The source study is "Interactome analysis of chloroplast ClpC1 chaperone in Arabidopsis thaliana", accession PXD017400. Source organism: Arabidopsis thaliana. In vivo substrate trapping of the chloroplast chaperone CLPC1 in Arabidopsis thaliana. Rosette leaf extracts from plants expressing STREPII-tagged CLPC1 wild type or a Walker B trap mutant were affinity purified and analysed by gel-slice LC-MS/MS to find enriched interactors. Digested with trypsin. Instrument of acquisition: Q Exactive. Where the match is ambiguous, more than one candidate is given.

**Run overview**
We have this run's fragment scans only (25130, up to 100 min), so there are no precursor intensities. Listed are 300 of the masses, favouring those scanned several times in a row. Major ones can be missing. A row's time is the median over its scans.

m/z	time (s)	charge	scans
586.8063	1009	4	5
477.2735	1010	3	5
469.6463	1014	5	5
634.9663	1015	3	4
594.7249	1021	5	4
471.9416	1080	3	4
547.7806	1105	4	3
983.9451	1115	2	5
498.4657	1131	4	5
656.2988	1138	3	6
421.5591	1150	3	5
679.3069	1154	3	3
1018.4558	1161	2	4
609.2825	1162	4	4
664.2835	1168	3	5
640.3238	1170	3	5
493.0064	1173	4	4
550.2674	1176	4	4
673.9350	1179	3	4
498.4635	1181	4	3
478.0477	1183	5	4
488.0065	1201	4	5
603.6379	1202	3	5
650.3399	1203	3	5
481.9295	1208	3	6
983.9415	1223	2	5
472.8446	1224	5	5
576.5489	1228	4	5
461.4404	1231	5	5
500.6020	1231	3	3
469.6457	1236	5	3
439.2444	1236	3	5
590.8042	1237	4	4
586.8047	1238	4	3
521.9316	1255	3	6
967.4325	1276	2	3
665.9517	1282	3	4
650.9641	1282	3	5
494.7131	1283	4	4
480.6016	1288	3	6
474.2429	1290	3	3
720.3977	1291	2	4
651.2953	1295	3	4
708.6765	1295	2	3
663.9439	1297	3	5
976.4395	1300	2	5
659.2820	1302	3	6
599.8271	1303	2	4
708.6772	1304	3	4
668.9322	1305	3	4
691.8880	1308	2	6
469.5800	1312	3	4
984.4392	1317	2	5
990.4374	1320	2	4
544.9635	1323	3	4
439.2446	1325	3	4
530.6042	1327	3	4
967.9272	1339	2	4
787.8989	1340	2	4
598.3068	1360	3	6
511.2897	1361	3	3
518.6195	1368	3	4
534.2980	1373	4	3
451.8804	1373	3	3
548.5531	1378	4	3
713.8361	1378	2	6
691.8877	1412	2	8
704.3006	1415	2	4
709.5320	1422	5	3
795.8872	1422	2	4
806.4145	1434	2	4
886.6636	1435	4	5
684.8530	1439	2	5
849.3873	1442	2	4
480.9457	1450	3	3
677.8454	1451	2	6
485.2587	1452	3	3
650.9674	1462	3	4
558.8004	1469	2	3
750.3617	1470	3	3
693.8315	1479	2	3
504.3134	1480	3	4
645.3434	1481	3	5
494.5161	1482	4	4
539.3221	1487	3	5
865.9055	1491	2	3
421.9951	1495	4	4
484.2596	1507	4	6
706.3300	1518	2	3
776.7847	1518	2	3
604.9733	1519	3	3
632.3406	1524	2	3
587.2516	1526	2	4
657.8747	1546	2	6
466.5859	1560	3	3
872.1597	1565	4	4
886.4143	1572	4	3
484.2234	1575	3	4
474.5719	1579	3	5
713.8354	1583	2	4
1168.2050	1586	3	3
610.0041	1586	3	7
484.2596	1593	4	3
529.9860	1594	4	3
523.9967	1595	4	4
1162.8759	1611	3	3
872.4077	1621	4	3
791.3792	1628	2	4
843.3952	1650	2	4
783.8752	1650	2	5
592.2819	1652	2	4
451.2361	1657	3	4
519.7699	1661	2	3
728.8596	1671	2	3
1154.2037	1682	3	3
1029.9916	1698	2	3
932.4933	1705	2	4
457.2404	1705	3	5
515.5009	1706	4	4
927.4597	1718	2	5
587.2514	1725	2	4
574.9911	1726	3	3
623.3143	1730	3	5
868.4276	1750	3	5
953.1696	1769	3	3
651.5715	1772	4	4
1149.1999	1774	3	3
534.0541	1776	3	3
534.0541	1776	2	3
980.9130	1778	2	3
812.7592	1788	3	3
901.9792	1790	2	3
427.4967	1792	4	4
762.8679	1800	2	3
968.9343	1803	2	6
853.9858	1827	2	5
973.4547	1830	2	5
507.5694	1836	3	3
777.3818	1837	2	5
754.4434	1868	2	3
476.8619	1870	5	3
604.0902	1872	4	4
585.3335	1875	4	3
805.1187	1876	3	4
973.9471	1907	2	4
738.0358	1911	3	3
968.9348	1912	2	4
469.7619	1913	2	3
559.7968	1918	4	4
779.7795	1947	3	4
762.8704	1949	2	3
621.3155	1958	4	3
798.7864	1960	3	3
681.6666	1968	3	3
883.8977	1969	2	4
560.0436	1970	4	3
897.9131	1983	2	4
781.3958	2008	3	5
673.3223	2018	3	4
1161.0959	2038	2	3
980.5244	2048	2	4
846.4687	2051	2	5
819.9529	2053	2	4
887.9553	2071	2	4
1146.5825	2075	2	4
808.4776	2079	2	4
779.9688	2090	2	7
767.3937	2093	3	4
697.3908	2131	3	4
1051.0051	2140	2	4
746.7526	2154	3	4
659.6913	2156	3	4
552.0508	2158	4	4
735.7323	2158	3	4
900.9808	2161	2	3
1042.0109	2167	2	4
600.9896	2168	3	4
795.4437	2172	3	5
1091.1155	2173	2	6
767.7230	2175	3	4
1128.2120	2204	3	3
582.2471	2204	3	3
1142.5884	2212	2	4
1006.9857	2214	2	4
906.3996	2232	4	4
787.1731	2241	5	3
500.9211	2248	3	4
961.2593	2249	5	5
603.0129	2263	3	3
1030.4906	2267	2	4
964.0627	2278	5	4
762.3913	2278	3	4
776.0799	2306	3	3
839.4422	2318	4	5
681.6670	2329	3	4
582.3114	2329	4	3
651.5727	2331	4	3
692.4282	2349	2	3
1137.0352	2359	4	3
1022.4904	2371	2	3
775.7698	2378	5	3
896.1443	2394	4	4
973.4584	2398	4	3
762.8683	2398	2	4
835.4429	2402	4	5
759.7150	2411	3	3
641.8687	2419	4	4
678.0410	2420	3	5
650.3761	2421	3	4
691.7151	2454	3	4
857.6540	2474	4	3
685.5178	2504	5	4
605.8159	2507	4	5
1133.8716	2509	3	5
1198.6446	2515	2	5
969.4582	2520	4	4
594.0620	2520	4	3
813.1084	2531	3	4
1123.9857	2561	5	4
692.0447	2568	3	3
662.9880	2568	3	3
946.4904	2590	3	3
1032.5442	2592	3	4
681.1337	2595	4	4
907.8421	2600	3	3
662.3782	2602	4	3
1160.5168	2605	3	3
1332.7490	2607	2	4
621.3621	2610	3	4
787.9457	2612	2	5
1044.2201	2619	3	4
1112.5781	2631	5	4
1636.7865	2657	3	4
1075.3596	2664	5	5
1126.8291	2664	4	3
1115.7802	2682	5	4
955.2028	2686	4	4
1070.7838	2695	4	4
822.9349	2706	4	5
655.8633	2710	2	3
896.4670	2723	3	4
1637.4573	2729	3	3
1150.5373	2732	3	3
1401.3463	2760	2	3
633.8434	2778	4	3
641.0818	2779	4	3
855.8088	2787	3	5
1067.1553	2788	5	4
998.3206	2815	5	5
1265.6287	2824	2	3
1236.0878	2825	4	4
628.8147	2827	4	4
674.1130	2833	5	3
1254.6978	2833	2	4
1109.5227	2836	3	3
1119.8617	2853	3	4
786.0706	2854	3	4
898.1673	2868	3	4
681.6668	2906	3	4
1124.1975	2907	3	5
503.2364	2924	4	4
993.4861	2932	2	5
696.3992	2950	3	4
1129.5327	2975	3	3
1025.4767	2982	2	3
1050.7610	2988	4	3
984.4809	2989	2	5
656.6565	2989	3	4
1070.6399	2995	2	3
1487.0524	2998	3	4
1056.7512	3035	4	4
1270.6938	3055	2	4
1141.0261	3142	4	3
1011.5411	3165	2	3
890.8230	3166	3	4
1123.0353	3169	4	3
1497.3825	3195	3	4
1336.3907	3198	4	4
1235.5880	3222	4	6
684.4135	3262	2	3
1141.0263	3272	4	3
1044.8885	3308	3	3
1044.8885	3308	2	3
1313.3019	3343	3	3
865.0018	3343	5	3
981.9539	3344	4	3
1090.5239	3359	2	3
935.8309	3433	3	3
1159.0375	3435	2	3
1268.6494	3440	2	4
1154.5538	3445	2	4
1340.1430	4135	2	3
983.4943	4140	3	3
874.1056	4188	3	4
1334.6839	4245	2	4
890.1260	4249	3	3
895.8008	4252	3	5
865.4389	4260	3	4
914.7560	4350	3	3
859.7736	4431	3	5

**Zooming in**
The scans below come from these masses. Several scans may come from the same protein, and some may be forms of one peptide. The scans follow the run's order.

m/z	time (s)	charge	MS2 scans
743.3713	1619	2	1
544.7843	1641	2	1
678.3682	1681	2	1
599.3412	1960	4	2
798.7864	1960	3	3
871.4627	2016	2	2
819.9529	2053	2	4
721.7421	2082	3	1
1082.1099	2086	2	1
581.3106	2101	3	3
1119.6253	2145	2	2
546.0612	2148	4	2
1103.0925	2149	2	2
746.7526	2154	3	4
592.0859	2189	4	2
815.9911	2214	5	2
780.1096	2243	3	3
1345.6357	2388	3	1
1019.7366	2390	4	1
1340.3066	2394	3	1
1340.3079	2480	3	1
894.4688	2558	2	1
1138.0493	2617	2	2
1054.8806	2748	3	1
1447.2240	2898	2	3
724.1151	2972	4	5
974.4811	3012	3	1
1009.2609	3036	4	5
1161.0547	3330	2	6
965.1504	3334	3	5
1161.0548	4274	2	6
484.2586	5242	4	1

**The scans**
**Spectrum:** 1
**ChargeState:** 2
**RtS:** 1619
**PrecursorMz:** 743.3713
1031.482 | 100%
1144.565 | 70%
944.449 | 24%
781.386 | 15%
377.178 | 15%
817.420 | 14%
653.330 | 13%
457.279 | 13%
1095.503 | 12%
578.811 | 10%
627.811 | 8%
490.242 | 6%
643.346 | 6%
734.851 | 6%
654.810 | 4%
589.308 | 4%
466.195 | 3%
Peaks accounted for: [(377.178, "y3"), (653.330, "y5"), (781.386, "y6"), (944.449, "y7"), (1031.482, "y8"), (1144.565, "y9"), (627.811, "y10-H2O++"), (734.851, "p-NH3++")]
Top hit: AAAQLSYQYISDR - 99%

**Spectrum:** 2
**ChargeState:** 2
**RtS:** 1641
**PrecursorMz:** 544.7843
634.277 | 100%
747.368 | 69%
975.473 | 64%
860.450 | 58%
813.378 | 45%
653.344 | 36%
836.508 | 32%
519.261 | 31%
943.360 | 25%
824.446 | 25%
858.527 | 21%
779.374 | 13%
Peaks accounted for: [(519.261, "y5"), (634.277, "y6"), (747.368, "y7"), (860.450, "y8"), (975.473, "y9")]
Top hit: IDLIDEAGSR - 99%

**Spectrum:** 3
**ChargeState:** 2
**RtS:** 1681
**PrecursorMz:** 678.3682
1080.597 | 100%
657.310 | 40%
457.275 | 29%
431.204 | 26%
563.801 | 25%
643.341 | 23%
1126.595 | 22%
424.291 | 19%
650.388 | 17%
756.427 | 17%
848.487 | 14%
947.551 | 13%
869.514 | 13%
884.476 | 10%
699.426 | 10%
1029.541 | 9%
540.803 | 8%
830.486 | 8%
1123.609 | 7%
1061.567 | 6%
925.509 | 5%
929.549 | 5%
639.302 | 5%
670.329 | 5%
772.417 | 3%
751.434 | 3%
Peaks accounted for: [(657.310, "y6"), (884.476, "y8"), (1080.597, "y10"), (540.803, "y10++"), (699.426, "b6"), (925.509, "b8"), (1123.609, "b10"), (639.302, "y6-H2O"), (424.291, "int. PVKV"), (650.388, "int. PVKVPE")]
Top hit: FQPVKVPEPTVD - 85%; or something else - 15%

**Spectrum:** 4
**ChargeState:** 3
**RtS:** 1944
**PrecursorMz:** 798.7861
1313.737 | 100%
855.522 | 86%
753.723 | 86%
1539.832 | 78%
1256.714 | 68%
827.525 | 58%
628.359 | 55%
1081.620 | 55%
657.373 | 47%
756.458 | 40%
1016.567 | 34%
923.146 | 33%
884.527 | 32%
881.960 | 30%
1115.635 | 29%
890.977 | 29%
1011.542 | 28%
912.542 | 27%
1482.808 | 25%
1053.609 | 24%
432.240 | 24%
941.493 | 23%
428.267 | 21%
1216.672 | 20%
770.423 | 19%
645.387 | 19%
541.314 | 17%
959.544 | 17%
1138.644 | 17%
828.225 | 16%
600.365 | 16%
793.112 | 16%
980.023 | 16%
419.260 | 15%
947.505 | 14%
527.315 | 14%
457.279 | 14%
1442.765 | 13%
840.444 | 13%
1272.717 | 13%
Peaks accounted for: [(1016.567, "y8"), (1115.635, "y9"), (1313.737, "y11"), (657.373, "y11++"), (1539.832, "y13"), (770.423, "y13++"), (432.240, "b3"), (628.359, "b5"), (756.458, "b6"), (855.522, "b7"), (428.267, "b7++"), (1081.620, "b9"), (541.314, "b9++"), (840.444, "b14++"), (890.977, "b15++"), (947.505, "b16++"), (1011.542, "b17++"), (419.260, "b7-H2O++"), (881.960, "b15-H2O++"), (600.365, "a5"), (827.525, "a7"), (793.112, "p-NH3+++")]
Top hit: RFQPVKVPEPTVDE(cam)TIQILK - 40%; or RFQPVKVPEPTVD(cam)ETIQILK - 35%; or something else - 25%
The doubt is over which residue is modified.

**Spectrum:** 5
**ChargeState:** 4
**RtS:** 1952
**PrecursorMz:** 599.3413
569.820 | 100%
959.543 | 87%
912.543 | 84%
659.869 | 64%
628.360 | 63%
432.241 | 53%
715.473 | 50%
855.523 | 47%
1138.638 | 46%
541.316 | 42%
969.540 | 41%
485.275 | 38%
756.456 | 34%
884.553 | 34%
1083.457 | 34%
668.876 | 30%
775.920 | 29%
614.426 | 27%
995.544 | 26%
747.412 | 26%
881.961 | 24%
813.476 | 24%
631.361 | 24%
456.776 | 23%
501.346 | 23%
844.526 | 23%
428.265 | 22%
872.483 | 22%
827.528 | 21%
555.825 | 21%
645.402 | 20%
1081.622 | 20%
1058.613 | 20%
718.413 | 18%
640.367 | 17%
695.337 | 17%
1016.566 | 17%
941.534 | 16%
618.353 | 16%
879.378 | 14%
Peaks accounted for: [(501.346, "y4"), (614.426, "y5"), (715.473, "y6"), (844.526, "y7"), (959.543, "y8"), (1058.613, "y9"), (432.241, "b3"), (628.360, "b5"), (813.476, "b6"), (912.543, "b7"), (456.776, "b7++"), (1138.638, "b9"), (569.820, "b9++"), (618.353, "b10++"), (668.876, "b11++"), (718.413, "b12++"), (775.920, "b13++"), (941.534, "y8-H2O"), (659.869, "b11-H2O++"), (881.961, "b15-H2O++"), (884.553, "a7")]
Top hit: RFQPVK(cam)VPEPTVDETIQILK - 50%; or RFQPVKVPE(cam)PTVDETIQILK - 20%; or something else - 30%
The doubt is over which residue is modified.

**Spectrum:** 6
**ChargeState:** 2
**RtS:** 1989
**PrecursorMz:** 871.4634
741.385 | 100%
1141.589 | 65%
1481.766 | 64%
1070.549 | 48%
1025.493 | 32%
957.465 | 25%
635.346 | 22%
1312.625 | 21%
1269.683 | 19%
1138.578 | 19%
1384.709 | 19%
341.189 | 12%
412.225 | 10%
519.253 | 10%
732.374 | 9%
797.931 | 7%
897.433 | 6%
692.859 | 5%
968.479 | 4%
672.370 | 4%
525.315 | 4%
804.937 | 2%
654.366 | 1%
Peaks accounted for: [(519.253, "y5"), (957.465, "y9"), (1070.549, "y10"), (1141.589, "y11"), (1269.683, "y12"), (635.346, "y12++"), (1384.709, "y13"), (692.859, "y13++"), (1481.766, "y14"), (741.385, "y14++"), (797.931, "y15++"), (672.370, "b6"), (654.366, "b6-H2O"), (732.374, "b14-NH3++")]
Top hit: FLPDKAIDLID(-h2o)EAGSR - 45%; or FLPDKAID(-h2o)LIDEAGSR - 40%; or something else - 15%
The doubt is over which residue is modified.

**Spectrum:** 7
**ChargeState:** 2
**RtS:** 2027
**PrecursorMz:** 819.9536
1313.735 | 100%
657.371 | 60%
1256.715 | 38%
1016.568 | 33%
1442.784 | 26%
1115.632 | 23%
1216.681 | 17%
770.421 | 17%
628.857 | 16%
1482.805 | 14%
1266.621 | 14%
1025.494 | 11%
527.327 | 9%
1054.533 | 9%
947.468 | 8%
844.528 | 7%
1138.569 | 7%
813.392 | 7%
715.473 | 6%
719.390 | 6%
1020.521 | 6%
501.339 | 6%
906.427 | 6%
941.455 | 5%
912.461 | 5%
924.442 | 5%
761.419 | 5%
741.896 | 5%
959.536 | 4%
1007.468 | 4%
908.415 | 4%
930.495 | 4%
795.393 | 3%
Peaks accounted for: [(501.339, "y4"), (715.473, "y6"), (844.528, "y7"), (1016.568, "y8"), (1115.632, "y9"), (1216.681, "y10"), (1313.735, "y11"), (657.371, "y11++"), (1442.784, "y12"), (770.421, "y13++"), (795.393, "b7"), (924.442, "b8"), (1025.494, "b9"), (1138.569, "b10"), (1266.621, "b11"), (761.419, "y13-H2O++"), (906.427, "b8-H2O"), (1007.468, "b9-H2O")]
Top hit: VPEPTVD(cam)ETIQILK - 70%; or something else - 30%

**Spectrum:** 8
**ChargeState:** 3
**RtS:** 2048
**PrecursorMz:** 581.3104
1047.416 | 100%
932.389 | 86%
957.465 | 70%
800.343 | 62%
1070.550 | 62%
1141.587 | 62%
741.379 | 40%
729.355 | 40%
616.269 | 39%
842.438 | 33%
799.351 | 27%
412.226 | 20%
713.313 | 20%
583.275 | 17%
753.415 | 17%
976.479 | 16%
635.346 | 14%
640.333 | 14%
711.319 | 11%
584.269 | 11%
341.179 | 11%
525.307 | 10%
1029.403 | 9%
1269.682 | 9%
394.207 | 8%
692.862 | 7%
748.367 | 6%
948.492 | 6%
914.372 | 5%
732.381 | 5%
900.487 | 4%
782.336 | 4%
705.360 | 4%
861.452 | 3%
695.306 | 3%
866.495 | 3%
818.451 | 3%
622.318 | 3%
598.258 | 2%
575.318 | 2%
Peaks accounted for: [(616.269, "y6"), (729.355, "y7"), (842.438, "y8"), (957.465, "y9"), (1070.550, "y10"), (1141.587, "y11"), (1269.682, "y12"), (635.346, "y12++"), (692.862, "y13++"), (741.379, "y14++"), (900.487, "b8"), (598.258, "y6-H2O"), (732.381, "b14-NH3++"), (525.307, "int. PDKAI"), (640.333, "int. PDKAID")]
Top hit: FLPDKAIDLID(-h2o)EAGSR - 50%; or FLPDKAIDLIDE(-h2o)AGSR - 20%; or FLPDKAIDLIDEAGS(-h2o)R - 15%; or something else - 15%
The doubt is over which residue is modified.

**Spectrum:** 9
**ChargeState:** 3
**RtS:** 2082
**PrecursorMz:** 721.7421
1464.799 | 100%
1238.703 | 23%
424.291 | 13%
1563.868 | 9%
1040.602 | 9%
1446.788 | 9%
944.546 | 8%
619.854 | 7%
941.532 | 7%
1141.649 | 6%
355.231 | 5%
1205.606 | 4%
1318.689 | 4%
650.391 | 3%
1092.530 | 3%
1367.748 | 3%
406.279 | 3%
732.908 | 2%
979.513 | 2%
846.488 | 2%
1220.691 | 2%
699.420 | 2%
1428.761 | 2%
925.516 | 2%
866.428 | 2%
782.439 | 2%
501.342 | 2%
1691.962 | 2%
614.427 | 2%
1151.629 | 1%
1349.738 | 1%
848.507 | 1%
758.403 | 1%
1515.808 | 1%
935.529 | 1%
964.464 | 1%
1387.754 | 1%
Peaks accounted for: [(501.342, "y4"), (614.427, "y5"), (941.532, "y8"), (1040.602, "y9"), (1141.649, "y10"), (1238.703, "y11"), (619.854, "y11++"), (1367.748, "y12"), (1464.799, "y13"), (732.908, "y13++"), (1563.868, "y14"), (782.439, "y14++"), (1691.962, "y15"), (846.488, "y15++"), (944.546, "y17++"), (699.420, "b6"), (925.516, "b8"), (1220.691, "y11-H2O"), (1349.738, "y12-H2O"), (1446.788, "y13-H2O"), (424.291, "int. PVKV"), (650.391, "int. PVKVPE")]
Top hit: FQPVKVPEPTVD(-h2o)ETIQILK - 50%; or FQPVKVPEPTVDE(-h2o)TIQILK - 20%; or FQPVKVPEPTVDET(-h2o)IQILK - 20%
The doubt is over which residue is modified.

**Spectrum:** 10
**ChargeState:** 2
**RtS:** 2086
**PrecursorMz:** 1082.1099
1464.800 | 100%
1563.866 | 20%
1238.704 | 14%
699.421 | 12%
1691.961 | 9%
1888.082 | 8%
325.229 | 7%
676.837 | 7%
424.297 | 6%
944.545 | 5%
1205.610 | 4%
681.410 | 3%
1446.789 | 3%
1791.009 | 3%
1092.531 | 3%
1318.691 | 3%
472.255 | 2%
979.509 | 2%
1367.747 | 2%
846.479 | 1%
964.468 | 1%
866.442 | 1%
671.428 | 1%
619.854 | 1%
Peaks accounted for: [(1238.704, "y11"), (619.854, "y11++"), (1367.747, "y12"), (1464.800, "y13"), (1563.866, "y14"), (1691.961, "y15"), (846.479, "y15++"), (1791.009, "y16"), (1888.082, "y17"), (944.545, "y17++"), (472.255, "b4"), (699.421, "b6"), (1446.789, "y13-H2O"), (681.410, "b6-H2O"), (671.428, "a6")]
Top hit: FQPVKVPEPTVD(-h2o)ETIQILK - 15%; or FQPVKVPEPTVDE(-h2o)TIQILK - 5%; or FQPVKVPEPT(-h2o)VDETIQILK - 5%; or FQPVKVPEPTVDET(-h2o)IQILK - 5%; or something else - 70%
The doubt is over which residue is modified.

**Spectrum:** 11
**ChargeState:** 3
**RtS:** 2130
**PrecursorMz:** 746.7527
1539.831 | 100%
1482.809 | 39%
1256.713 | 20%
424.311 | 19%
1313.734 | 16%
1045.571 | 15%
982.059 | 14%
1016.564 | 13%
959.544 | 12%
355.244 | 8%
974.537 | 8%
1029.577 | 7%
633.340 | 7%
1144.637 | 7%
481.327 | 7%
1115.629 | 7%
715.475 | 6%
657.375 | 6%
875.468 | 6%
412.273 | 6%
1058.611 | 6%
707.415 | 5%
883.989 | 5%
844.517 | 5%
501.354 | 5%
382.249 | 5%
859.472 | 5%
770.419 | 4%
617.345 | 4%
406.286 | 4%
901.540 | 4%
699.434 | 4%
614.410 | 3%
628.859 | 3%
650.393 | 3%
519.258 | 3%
Peaks accounted for: [(715.475, "y6"), (844.517, "y7"), (959.544, "y8"), (1058.611, "y9"), (1256.713, "y11"), (628.859, "y11++"), (1482.809, "y13"), (982.059, "y17++"), (657.375, "b5"), (707.415, "int. PVK(cam)VPE")]
Top hit: FQPVK(cam)VPEPTVDETIQILK - 20%; or FQPVKVPE(cam)PTVDETIQILK - 10%; or something else - 70%
The doubt is over which residue is modified.

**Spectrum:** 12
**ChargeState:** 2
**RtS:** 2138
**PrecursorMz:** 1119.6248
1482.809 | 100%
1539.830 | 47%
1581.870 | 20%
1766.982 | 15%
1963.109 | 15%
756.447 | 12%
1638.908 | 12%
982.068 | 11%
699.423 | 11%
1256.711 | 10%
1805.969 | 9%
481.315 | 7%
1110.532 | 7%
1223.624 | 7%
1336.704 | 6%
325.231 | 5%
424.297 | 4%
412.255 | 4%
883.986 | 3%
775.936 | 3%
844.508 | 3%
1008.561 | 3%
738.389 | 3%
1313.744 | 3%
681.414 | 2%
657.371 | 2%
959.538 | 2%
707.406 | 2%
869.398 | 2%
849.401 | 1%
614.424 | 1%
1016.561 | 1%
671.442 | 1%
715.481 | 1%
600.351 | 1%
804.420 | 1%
Peaks accounted for: [(614.424, "y5"), (715.481, "y6"), (844.508, "y7"), (959.538, "y8"), (1256.711, "y11"), (1539.830, "y13"), (1638.908, "y14"), (1766.982, "y15"), (883.986, "y15++"), (1963.109, "y17"), (982.068, "y17++"), (600.351, "b5"), (699.423, "b6"), (681.414, "b6-H2O"), (707.406, "int. PVKVPE(cam)")]
Top hit: FQPVKVPE(cam)PTVDETIQILK - 30%; or FQPVKVPEPTVD(cam)ETIQILK - 20%; or FQPVK(cam)VPEPTVDETIQILK - 15%; or something else - 35%
The doubt is over which residue is modified.

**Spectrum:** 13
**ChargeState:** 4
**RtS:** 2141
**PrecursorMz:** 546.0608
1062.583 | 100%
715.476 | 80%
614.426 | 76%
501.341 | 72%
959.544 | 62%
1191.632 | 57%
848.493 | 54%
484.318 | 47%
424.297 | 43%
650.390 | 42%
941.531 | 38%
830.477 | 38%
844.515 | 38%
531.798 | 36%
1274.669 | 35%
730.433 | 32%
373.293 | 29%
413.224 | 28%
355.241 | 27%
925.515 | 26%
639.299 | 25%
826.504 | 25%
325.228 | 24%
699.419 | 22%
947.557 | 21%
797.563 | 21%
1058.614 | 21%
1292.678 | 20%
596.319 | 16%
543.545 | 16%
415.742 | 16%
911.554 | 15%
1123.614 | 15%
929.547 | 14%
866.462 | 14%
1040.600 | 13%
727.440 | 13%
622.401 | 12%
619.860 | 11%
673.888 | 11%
Compared with scan 3, the neutral mass is about 825.49 Da heavier. Shared peaks include that scan's b6, b8 and b10.
Peaks accounted for: [(501.341, "y4"), (614.426, "y5"), (715.476, "y6"), (844.515, "y7"), (959.544, "y8"), (1058.614, "y9"), (699.419, "b6"), (925.515, "b8"), (1123.614, "b10"), (484.318, "y4-NH3"), (826.504, "y7-H2O"), (941.531, "y8-H2O"), (1040.600, "y9-H2O"), (619.860, "y11-H2O++"), (639.299, "int. PEPTVD"), (650.390, "int. PVKVPE")]
Top hit: FQPVKVPEPTVDETIQILK - 90%

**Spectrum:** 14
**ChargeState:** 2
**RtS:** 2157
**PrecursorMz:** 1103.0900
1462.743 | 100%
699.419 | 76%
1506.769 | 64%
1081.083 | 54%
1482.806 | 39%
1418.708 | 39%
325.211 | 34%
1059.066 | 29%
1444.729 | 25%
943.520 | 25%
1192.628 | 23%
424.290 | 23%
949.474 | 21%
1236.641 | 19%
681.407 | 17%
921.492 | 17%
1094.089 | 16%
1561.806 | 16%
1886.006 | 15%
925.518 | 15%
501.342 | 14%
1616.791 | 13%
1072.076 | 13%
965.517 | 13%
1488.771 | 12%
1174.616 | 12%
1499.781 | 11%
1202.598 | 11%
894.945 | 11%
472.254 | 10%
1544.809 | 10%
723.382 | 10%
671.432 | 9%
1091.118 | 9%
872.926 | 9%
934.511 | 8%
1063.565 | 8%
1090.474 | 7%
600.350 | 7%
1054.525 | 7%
Peaks accounted for: [(501.342, "y4"), (1506.769, "y13"), (965.517, "y17++"), (472.254, "b4"), (600.350, "b5"), (699.419, "b6"), (949.474, "b8"), (1488.771, "y13-H2O"), (681.407, "b6-H2O"), (1094.089, "p-H2O++"), (424.290, "int. PVKV")]
Top hit: FQPVKVPEPTVDETIQILK plus an aluminium ion in place of three protons (+23.958 Da), site not determined - 40%; or something else - 60%

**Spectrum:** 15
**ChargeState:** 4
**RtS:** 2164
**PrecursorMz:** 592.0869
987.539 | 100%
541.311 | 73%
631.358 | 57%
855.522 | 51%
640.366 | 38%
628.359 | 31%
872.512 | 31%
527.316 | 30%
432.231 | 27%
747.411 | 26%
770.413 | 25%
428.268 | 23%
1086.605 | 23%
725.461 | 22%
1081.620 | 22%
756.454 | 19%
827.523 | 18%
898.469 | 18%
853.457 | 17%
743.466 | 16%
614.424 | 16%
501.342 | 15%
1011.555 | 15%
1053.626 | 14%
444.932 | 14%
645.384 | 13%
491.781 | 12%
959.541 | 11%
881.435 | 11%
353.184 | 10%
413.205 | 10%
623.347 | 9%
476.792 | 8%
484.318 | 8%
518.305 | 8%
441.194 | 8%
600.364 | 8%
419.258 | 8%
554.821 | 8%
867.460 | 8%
Peaks accounted for: [(501.342, "y4"), (614.424, "y5"), (743.466, "y6"), (872.512, "y7"), (987.539, "y8"), (1086.605, "y9"), (432.231, "b3"), (628.359, "b5"), (756.454, "b6"), (855.522, "b7"), (428.268, "b7++"), (476.792, "b8++"), (1081.620, "b9"), (541.311, "b9++"), (640.366, "b11++"), (747.411, "b13++"), (484.318, "y4-NH3"), (725.461, "y6-H2O"), (419.258, "b7-H2O++"), (631.358, "b11-H2O++"), (600.364, "a5"), (827.523, "a7"), (1053.626, "a9"), (413.205, "int. PTVD")]
Top hit: RFQPVKVPEPTVDET(fo)IQILK - 90%

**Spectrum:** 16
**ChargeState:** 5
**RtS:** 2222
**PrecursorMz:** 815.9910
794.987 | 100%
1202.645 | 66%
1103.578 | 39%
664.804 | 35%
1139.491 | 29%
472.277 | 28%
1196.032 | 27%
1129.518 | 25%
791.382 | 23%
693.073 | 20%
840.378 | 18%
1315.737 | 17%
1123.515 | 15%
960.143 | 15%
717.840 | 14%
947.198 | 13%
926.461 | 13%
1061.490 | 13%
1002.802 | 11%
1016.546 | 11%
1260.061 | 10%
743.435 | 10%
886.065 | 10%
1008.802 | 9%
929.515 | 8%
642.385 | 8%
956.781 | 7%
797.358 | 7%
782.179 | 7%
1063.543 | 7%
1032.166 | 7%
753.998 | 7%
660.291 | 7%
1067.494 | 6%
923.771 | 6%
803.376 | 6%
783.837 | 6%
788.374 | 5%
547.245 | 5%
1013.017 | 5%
Peaks accounted for: no ion series assigned
Top hit: no reliable match

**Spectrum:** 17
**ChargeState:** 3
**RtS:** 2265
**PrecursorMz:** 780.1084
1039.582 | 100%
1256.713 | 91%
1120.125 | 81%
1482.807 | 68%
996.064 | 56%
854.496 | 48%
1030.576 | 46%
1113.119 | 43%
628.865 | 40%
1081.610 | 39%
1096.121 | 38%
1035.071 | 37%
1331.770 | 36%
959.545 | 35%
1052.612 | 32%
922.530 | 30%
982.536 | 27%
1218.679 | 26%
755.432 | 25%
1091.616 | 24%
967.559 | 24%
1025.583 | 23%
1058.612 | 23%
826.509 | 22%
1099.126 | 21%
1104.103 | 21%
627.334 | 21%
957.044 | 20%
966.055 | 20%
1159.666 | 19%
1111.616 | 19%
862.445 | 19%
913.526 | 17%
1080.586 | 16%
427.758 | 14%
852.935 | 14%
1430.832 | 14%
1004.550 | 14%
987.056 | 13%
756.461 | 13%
Peaks accounted for: [(959.545, "y8"), (1058.612, "y9"), (1159.666, "y10"), (1256.713, "y11"), (628.865, "y11++"), (1482.807, "y13"), (756.461, "b6"), (1081.610, "b9"), (862.445, "b15++"), (1039.582, "b18++"), (1096.121, "b19++"), (826.509, "y7-H2O"), (1030.576, "b18-H2O++")]
Top hit: RFQPVKVPEPTVDETIQILK picked at isotope +1 - 90%

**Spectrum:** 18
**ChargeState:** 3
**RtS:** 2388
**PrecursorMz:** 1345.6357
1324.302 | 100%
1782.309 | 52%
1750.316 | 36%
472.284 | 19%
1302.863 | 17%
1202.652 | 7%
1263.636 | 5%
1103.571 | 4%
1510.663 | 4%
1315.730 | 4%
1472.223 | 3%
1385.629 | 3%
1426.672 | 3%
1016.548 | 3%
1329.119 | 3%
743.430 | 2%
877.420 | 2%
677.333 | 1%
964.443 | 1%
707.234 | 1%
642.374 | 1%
Peaks accounted for: [(472.284, "y4"), (642.374, "y6"), (743.430, "y7"), (1016.548, "y9"), (1103.571, "y10"), (1202.652, "y11"), (1315.730, "y12"), (1263.636, "y23++"), (677.333, "b6"), (877.420, "b8"), (964.443, "b9"), (1782.309, "b33++"), (1324.302, "p-CH4SO+++")]
Top hit: GKEM(ox)SKAESETGEEGPM(ox)VTESDIQHIVSSWTGIPVEK - 90%

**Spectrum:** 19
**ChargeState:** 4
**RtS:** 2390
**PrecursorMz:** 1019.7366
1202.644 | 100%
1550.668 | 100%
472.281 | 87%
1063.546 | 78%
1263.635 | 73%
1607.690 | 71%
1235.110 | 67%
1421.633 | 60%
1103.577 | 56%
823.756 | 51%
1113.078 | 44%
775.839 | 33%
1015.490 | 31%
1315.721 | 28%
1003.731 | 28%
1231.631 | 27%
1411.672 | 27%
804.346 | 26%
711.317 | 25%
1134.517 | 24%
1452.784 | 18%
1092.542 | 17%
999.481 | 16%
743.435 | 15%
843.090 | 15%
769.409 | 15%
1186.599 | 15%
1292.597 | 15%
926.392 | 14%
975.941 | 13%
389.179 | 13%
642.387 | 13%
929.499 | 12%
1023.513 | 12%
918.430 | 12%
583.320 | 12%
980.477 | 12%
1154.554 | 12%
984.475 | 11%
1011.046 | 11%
Peaks accounted for: no ion series assigned
Top hit: unassigned

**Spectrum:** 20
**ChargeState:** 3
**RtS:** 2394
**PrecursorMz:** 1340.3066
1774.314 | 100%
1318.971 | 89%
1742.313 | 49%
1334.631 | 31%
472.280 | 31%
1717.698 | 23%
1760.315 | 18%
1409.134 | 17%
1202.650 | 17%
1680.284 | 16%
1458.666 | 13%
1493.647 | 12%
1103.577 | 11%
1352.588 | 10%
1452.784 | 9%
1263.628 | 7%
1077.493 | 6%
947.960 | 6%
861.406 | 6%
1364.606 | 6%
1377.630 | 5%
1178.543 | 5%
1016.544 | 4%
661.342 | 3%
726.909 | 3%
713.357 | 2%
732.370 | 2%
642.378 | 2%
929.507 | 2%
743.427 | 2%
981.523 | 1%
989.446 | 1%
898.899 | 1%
Relative to scan 18, the neutral mass is about 15.99 Da lighter. Shared peaks include that scan's y4, y6, y7, y9, y10, y11 and y23++. Moved by the same mass, divided by the ion's charge: scan 18's b6 to 661.342, b33++ to 1774.314.
Peaks accounted for: [(472.280, "y4"), (642.378, "y6"), (743.427, "y7"), (929.507, "y8"), (1016.544, "y9"), (1103.577, "y10"), (1202.650, "y11"), (1452.784, "y13"), (726.909, "y13++"), (1263.628, "y23++"), (661.342, "b6"), (732.370, "b7"), (861.406, "b8"), (1077.493, "b10"), (1178.543, "b11"), (1364.606, "b13"), (1493.647, "b14"), (1352.588, "b25++"), (1409.134, "b26++"), (1458.666, "b27++"), (1774.314, "b33++"), (1680.284, "b31-H2O++"), (1318.971, "p-CH4SO+++"), (1334.631, "p-NH3+++")]
Top hit: GKEMSKAESETGEEGPM(ox)VTESDIQHIVSSWTGIPVEK - 90%

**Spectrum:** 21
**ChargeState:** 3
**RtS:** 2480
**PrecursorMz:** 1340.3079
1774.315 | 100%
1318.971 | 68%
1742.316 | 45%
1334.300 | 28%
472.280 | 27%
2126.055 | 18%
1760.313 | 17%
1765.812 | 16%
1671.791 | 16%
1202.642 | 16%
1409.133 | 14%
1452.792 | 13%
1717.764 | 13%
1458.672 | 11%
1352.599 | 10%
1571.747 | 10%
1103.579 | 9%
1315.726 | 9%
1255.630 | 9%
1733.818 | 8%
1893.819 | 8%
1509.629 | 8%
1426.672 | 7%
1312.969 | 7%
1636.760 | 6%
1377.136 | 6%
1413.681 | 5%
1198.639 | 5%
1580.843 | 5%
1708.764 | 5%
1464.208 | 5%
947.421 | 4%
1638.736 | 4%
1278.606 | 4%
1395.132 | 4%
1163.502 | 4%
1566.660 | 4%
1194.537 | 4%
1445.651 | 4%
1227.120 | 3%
Same precursor as scan 20. A modification may sit on another residue here, which would move the fragments between the two sites. The peaks in common include scan 20's b25++, b26++, b27++, b33++, y4, y10, y11 and y13.
Peaks accounted for: [(472.280, "y4"), (1103.579, "y10"), (1202.642, "y11"), (1315.726, "y12"), (1452.792, "y13"), (1580.843, "y14"), (2126.055, "y19"), (1227.120, "y22++"), (1255.630, "y23++"), (1571.747, "y29++"), (1671.791, "y31++"), (1194.537, "b11"), (1509.629, "b14"), (1566.660, "b15"), (1893.819, "b18"), (947.421, "b18++"), (1163.502, "b22++"), (1352.599, "b25++"), (1409.133, "b26++"), (1458.672, "b27++"), (1638.736, "b30++"), (1717.764, "b32++"), (1774.315, "b33++"), (1708.764, "b32-H2O++"), (1765.812, "b33-NH3++"), (1318.971, "p-CH4SO+++"), (1334.300, "p-H2O+++")]
Top hit: GKEM(ox)SKAESETGEEGPMVTESDIQHIVSSWTGIPVEK - 90%

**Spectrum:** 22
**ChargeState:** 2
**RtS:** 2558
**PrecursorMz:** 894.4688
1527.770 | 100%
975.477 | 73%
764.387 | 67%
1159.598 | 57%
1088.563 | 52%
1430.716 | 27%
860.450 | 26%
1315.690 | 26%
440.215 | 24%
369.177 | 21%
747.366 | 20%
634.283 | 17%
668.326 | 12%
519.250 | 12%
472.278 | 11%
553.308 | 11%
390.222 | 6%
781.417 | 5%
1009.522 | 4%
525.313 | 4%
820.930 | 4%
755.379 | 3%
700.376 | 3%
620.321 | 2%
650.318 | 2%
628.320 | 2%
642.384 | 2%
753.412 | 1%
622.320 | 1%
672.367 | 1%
Against scan 2, this peptide measures about 699.37 Da heavier. Recurring here: that scan's y5, y6, y7, y8 and y9.
Peaks accounted for: [(519.250, "y5"), (634.283, "y6"), (747.366, "y7"), (860.450, "y8"), (975.477, "y9"), (1088.563, "y10"), (1159.598, "y11"), (1315.690, "y12"), (1430.716, "y13"), (1527.770, "y14"), (764.387, "y14++"), (820.930, "y15++"), (755.379, "b14-NH3++"), (369.177, "int. PDK(fo)"), (440.215, "int. PDK(fo)A"), (668.326, "int. PDK(fo)AID")]
Top hit: FLPDK(fo)AIDLIDEAGSR - 90%

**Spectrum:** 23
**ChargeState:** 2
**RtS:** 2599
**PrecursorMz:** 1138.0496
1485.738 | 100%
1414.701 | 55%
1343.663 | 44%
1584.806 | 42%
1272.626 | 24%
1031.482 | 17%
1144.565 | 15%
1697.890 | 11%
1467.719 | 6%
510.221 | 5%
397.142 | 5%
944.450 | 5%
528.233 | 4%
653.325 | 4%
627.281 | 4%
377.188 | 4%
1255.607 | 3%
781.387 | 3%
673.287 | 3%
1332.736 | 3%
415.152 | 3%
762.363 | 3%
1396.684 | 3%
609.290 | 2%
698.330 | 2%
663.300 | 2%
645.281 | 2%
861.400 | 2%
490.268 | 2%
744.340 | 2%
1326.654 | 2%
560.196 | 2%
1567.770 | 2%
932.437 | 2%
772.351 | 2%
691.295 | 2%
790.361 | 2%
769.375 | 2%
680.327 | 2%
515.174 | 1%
Peaks accounted for: [(490.268, "y4"), (653.325, "y5"), (781.387, "y6"), (944.450, "y7"), (1031.482, "y8"), (1144.565, "y9"), (1272.626, "y10"), (1343.663, "y11"), (1414.701, "y12"), (1485.738, "y13"), (1584.806, "y14"), (1697.890, "y15"), (691.295, "b6"), (790.361, "b7"), (861.400, "b8"), (932.437, "b9"), (1255.607, "y10-NH3"), (1396.684, "y12-H2O"), (1467.719, "y13-H2O"), (1567.770, "y14-NH3"), (560.196, "b5-H2O"), (673.287, "b6-H2O"), (772.351, "b7-H2O"), (663.300, "a6"), (762.363, "a7")]
Top hit: YTD(-h2o)ESLVAAAQLSYQYISDR - 45%; or YTDE(-h2o)SLVAAAQLSYQYISDR - 20%; or YT(-h2o)DESLVAAAQLSYQYISDR - 15%; or YTDES(-h2o)LVAAAQLSYQYISDR - 10%
The doubt is over which residue is modified.

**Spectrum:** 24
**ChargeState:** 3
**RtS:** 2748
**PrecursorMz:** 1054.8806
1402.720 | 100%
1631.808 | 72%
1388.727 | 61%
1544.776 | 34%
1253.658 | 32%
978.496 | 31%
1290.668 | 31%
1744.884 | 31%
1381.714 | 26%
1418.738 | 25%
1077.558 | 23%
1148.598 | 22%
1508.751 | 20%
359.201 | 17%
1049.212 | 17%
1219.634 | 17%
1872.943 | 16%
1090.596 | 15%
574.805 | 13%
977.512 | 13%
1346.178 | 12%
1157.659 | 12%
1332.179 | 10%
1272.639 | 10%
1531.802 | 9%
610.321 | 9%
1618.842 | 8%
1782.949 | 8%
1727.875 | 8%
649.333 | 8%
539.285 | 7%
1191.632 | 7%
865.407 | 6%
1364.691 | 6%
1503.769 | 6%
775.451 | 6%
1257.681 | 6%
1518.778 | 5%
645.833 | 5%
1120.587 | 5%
Peaks accounted for: [(775.451, "y6"), (977.512, "y8"), (1090.596, "y9"), (1253.658, "y10"), (1381.714, "y11"), (1544.776, "y12"), (1631.808, "y13"), (1744.884, "y14"), (1872.943, "y15"), (649.333, "b5"), (865.407, "b7"), (978.496, "b8"), (1077.558, "b9"), (539.285, "b9++"), (1148.598, "b10"), (574.805, "b10++"), (1219.634, "b11"), (610.321, "b11++"), (1290.668, "b12"), (645.833, "b12++"), (1418.738, "b13"), (1531.802, "b14"), (1618.842, "b15"), (1272.639, "b22++"), (1346.178, "b23++"), (1402.720, "b24++"), (1508.751, "b26++"), (1364.691, "y11-NH3"), (1727.875, "y14-NH3"), (1191.632, "a11"), (1049.212, "p-NH3+++")]
Top hit: LRYTDESLVAAAQLSYQYISDRFLPDK - 99%

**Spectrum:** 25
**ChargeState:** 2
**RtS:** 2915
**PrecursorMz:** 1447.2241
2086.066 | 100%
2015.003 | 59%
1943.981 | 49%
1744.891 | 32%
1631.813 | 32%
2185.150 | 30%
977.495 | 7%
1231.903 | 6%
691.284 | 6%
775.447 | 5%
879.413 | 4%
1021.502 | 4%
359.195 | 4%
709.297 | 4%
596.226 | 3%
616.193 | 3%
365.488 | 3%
Against scan 24, this peptide measures about 269.19 Da lighter. The peaks in common include scan 24's y6, y8, y13 and y14. Shifted by that mass: that scan's b7 to 596.226 (b5 here), b8 to 709.297 (b6 here), b10 to 879.413 (b8 here), b12 to 1021.502 (b10 here).
Peaks accounted for: [(359.195, "y3"), (775.447, "y6"), (977.495, "y8"), (1631.813, "y13"), (1744.891, "y14"), (1943.981, "y16"), (2015.003, "y17"), (2086.066, "y18"), (2185.150, "y19"), (596.226, "b5"), (709.297, "b6"), (879.413, "b8"), (1021.502, "b10"), (691.284, "b6-H2O")]
Top hit: YTDESLVAAAQLSYQYISDRFLPDK - 90%

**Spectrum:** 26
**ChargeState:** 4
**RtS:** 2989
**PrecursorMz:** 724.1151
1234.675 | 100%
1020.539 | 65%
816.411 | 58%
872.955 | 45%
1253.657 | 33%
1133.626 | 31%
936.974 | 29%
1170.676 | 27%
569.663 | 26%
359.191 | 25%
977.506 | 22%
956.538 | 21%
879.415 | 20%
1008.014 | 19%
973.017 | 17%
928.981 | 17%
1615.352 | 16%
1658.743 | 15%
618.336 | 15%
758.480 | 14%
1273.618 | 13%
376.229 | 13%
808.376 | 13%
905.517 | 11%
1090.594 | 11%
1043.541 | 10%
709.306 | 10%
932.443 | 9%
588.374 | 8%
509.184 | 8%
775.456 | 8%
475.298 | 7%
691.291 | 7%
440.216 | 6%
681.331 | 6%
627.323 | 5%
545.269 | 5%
Same neutral mass as scan 25, in a different charge state. The peaks in common include scan 25's b6, b8, y3, y6 and y8.
Peaks accounted for: [(359.191, "y3"), (775.456, "y6"), (977.506, "y8"), (1090.594, "y9"), (1253.657, "y10"), (627.323, "y10++"), (816.411, "y13++"), (872.955, "y14++"), (936.974, "y15++"), (1008.014, "y17++"), (1043.541, "y18++"), (509.184, "b4"), (709.306, "b6"), (808.376, "b7"), (879.415, "b8"), (618.336, "y10-H2O++"), (691.291, "b6-H2O"), (932.443, "b9-H2O")]
Top hit: YTDESLVAAAQLSYQYISDRFLPDK - 99%

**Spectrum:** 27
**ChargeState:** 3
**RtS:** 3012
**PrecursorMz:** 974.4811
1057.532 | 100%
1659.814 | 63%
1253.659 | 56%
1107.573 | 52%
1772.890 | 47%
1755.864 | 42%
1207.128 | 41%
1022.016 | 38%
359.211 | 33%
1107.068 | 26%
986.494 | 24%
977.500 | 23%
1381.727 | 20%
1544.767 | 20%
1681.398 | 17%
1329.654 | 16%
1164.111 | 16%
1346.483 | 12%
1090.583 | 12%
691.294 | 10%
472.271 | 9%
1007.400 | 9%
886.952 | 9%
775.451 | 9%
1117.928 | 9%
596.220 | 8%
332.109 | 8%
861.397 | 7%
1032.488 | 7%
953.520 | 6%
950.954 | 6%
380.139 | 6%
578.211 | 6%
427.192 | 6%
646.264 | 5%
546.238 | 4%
Against scan 25, this peptide measures about 27.99 Da heavier. Shared peaks include scan 25's b5, y6 and y8. Shifted by that mass: that scan's y13 to 1659.814, y14 to 1772.890.
Peaks accounted for: [(472.271, "y4"), (775.451, "y6"), (977.500, "y8"), (1090.583, "y9"), (1253.659, "y10"), (1381.727, "y11"), (1544.767, "y12"), (1659.814, "y13"), (1772.890, "y14"), (886.952, "y14++"), (986.494, "y16++"), (1022.016, "y17++"), (1057.532, "y18++"), (1107.068, "y19++"), (1207.128, "y21++"), (380.139, "b3"), (596.220, "b5"), (1755.864, "y14-NH3"), (578.211, "b5-H2O"), (691.294, "b6-H2O"), (861.397, "b8-H2O"), (332.109, "int. DES"), (1107.573, "y19++ isotope")]
Top hit: YTDESLVAAAQLS(fo)YQYISDRFLPDK - 90%

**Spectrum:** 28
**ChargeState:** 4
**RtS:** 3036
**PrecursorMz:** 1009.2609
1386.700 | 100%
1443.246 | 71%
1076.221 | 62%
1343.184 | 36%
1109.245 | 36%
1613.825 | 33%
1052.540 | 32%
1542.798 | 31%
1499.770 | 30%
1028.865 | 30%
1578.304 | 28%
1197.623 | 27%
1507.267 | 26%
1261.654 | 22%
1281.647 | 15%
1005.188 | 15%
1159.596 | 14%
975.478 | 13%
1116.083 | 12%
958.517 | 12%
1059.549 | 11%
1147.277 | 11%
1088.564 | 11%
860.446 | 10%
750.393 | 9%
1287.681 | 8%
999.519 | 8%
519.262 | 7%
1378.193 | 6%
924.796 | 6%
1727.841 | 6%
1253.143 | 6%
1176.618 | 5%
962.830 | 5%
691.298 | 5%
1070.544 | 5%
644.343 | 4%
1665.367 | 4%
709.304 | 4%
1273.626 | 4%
Compared with scan 26, the neutral mass is about 1140.58 Da heavier. Recurring here: scan 26's b6. Shifted by that mass, divided by the ion's charge: that scan's y3 to 1499.770 (y14 here), y10++ to 1197.623 (y21++ here), y13++ to 1386.700 (y24++ here), y14++ to 1443.246 (y25++ here), y15++ to 1507.267 (y26++ here).
Peaks accounted for: [(519.262, "y5"), (860.446, "y8"), (975.478, "y9"), (1088.564, "y10"), (1159.596, "y11"), (1287.681, "y12"), (644.343, "y12++"), (1499.770, "y14"), (750.393, "y14++"), (958.517, "y17++"), (1059.549, "y19++"), (1116.083, "y20++"), (1197.623, "y21++"), (1261.654, "y22++"), (1343.184, "y23++"), (1386.700, "y24++"), (924.796, "y24+++"), (1443.246, "y25++"), (1507.267, "y26++"), (1005.188, "y26+++"), (1542.798, "y27++"), (1028.865, "y27+++"), (1578.304, "y28++"), (1052.540, "y28+++"), (1613.825, "y29++"), (1076.221, "y29+++"), (1109.245, "y30+++"), (709.304, "b6"), (1070.544, "y10-H2O"), (1253.143, "y22-NH3++"), (1378.193, "y24-NH3++"), (691.298, "b6-H2O")]
Top hit: YTDESLVAAAQLSYQYISDRFLPDKAIDLIDEAGSR - 99%

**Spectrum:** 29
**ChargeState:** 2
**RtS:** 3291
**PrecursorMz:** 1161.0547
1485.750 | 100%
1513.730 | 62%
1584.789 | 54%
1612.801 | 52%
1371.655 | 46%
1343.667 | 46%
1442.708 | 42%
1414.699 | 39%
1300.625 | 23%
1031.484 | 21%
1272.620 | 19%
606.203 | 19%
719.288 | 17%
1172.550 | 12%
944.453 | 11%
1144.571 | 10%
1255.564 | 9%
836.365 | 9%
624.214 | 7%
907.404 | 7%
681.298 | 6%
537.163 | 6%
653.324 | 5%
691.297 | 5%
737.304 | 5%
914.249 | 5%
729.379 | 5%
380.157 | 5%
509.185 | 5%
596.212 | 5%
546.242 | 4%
Against scan 1, this peptide measures about 835.37 Da heavier. Recurring here: that scan's y5, y7, y8 and y9.
Peaks accounted for: [(653.324, "y5"), (944.453, "y7"), (1031.484, "y8"), (1144.571, "y9"), (1272.620, "y10"), (1343.667, "y11"), (1414.699, "y12"), (1485.750, "y13"), (1584.789, "y14"), (509.185, "b4"), (624.214, "b5"), (737.304, "b6"), (836.365, "b7"), (907.404, "b8"), (606.203, "b5-H2O"), (719.288, "b6-H2O")]
Top hit: YTDES(fo)LVAAAQLSYQYISDR - 55%; or (fo)-YTDESLVAAAQLSYQYISDR - 20%; or YT(fo)DESLVAAAQLSYQYISDR - 10%
The doubt is over which residue is modified.

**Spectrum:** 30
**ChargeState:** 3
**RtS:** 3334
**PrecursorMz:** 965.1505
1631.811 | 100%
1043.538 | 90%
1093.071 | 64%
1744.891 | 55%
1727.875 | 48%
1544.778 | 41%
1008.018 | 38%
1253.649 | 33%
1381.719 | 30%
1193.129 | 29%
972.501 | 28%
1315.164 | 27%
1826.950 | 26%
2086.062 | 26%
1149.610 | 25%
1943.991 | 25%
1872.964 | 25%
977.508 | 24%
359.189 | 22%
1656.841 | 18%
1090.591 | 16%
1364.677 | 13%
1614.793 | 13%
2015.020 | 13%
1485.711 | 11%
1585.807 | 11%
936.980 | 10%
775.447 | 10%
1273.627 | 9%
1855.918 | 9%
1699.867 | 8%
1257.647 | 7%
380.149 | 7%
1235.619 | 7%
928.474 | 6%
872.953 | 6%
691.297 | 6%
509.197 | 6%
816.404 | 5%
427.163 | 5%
Same neutral mass as scan 26, in a different charge state, but 6 min later. Shared peaks include that scan's y8, y9, y10, y13++, y14++, y15++, y17++ and y18++.
Peaks accounted for: [(359.189, "y3"), (775.447, "y6"), (977.508, "y8"), (1090.591, "y9"), (1253.649, "y10"), (1381.719, "y11"), (1544.778, "y12"), (1631.811, "y13"), (816.404, "y13++"), (1744.891, "y14"), (872.953, "y14++"), (1872.964, "y15"), (936.980, "y15++"), (1943.991, "y16"), (972.501, "y16++"), (2015.020, "y17"), (1008.018, "y17++"), (2086.062, "y18"), (1043.538, "y18++"), (1093.071, "y19++"), (1149.610, "y20++"), (1193.129, "y21++"), (1257.647, "y22++"), (1315.164, "y23++"), (380.149, "b3"), (1364.677, "y11-NH3"), (1614.793, "y13-NH3"), (1727.875, "y14-NH3"), (1855.918, "y15-NH3"), (928.474, "y15-NH3++"), (691.297, "b6-H2O")]
Top hit: YTDESLVAAAQLSYQYISDRFLPDK - 99%

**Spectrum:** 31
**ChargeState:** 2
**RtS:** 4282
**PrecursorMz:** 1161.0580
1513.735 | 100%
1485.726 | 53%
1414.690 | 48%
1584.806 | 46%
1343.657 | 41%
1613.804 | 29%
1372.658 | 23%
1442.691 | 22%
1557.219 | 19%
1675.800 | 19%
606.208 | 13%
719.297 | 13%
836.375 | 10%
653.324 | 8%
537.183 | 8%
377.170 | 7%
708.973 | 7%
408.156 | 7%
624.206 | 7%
Peaks accounted for: [(653.324, "y5"), (1343.657, "y11"), (1414.690, "y12"), (1485.726, "y13"), (1584.806, "y14"), (537.183, "b4"), (624.206, "b5"), (836.375, "b7"), (606.208, "b5-H2O"), (719.297, "b6-H2O")]
Top hit: (fo)-YTDESLVAAAQLSYQYISDR - 30%; or YT(fo)DESLVAAAQLSYQYISDR - 5%; or something else - 65%
The doubt is over which residue is modified.

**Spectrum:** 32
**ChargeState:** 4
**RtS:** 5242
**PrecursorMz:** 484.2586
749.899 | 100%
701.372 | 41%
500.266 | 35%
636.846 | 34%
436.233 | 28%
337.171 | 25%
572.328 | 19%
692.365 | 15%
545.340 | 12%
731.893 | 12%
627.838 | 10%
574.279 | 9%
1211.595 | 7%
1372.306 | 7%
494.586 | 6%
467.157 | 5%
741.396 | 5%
Peaks accounted for: [(545.340, "y4"), (572.328, "y9++"), (636.846, "y10++"), (701.372, "y11++"), (749.899, "y12++"), (500.266, "y12+++"), (436.233, "b4"), (574.279, "b10++"), (627.838, "y10-H2O++"), (692.365, "y11-H2O++")]
Top hit: HAQVPEEARELEKELR - 90%

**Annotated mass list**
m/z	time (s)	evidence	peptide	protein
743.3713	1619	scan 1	AAAQLSYQYISDR	CLPC1
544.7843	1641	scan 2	IDLIDEAGSR	CLPC1 (or a close relative)
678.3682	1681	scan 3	FQPVKVPEPTVD	CLPC1
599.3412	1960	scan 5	RFQPVK(cam)VPEPTVDETIQILK (only a guess)	CLPC1, if the peptide is right
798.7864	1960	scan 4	RFQPVKVPEPTVDE(cam)TIQILK (only a guess)	CLPC1, if the peptide is right
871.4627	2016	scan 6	FLPDKAIDLID(-h2o)EAGSR (site uncertain)	CLPC1 (or a close relative)
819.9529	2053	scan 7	VPEPTVD(cam)ETIQILK (uncertain)	CLPC1, if the peptide is right
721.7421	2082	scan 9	FQPVKVPEPTVD(-h2o)ETIQILK (site uncertain)	CLPC1
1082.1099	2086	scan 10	FQPVKVPEPTVD(-h2o)ETIQILK (only a guess)	CLPC1, if the peptide is right
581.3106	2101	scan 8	FLPDKAIDLID(-h2o)EAGSR (site uncertain)	CLPC1 (or a close relative)
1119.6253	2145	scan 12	FQPVKVPE(cam)PTVDETIQILK (only a guess)	CLPC1, if the peptide is right
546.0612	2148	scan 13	FQPVKVPEPTVDETIQILK	CLPC1
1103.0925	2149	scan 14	FQPVKVPEPTVDETIQILK with an aluminium ion in place of three protons (+23.958 Da) (unlocalised) (only a guess)	CLPC1, if the peptide is right
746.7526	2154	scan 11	FQPVK(cam)VPEPTVDETIQILK (only a guess)	CLPC1, if the peptide is right
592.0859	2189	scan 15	RFQPVKVPEPTVDET(fo)IQILK	CLPC1
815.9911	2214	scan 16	no label	-
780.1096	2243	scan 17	RFQPVKVPEPTVDETIQILK picked at isotope +1	CLPC1
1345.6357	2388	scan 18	GKEM(ox)SKAESETGEEGPM(ox)VTESDIQHIVSSWTGIPVEK	CLPC1
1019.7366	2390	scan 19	no label	-
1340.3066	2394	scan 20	GKEMSKAESETGEEGPM(ox)VTESDIQHIVSSWTGIPVEK	CLPC1
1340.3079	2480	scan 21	GKEM(ox)SKAESETGEEGPMVTESDIQHIVSSWTGIPVEK	CLPC1
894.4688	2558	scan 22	FLPDK(fo)AIDLIDEAGSR	CLPC1 (or a close relative)
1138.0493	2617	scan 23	YTD(-h2o)ESLVAAAQLSYQYISDR (site uncertain)	CLPC1
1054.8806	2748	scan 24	LRYTDESLVAAAQLSYQYISDRFLPDK	CLPC1
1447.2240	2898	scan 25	YTDESLVAAAQLSYQYISDRFLPDK	CLPC1
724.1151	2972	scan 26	YTDESLVAAAQLSYQYISDRFLPDK	CLPC1
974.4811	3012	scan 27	YTDESLVAAAQLS(fo)YQYISDRFLPDK	CLPC1
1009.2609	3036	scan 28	YTDESLVAAAQLSYQYISDRFLPDKAIDLIDEAGSR	CLPC1
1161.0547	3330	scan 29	YTDES(fo)LVAAAQLSYQYISDR (site uncertain)	CLPC1
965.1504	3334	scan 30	YTDESLVAAAQLSYQYISDRFLPDK	CLPC1
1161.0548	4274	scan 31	(fo)-YTDESLVAAAQLSYQYISDR (only a guess)	CLPC1, if the peptide is right
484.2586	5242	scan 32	HAQVPEEARELEKELR	CLPC1

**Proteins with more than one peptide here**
- Scans 1, 2, 3, 6, 8, 9, 13, 15, 17, 18, 20, 21, 22, 23, 24, 25, 26, 27, 28, 29, 30 and 32: 12 peptides of Chaperone protein ClpC1, chloroplastic (CLPC1, Q9FI56). These scans cover residues 427-446, 458-495, 500-515 and 554-590 of its 929 residues. 2 of the peptides could also come from a close relative. Scans 4, 5, 7, 10, 11, 12, 14 and 31 may belong here too.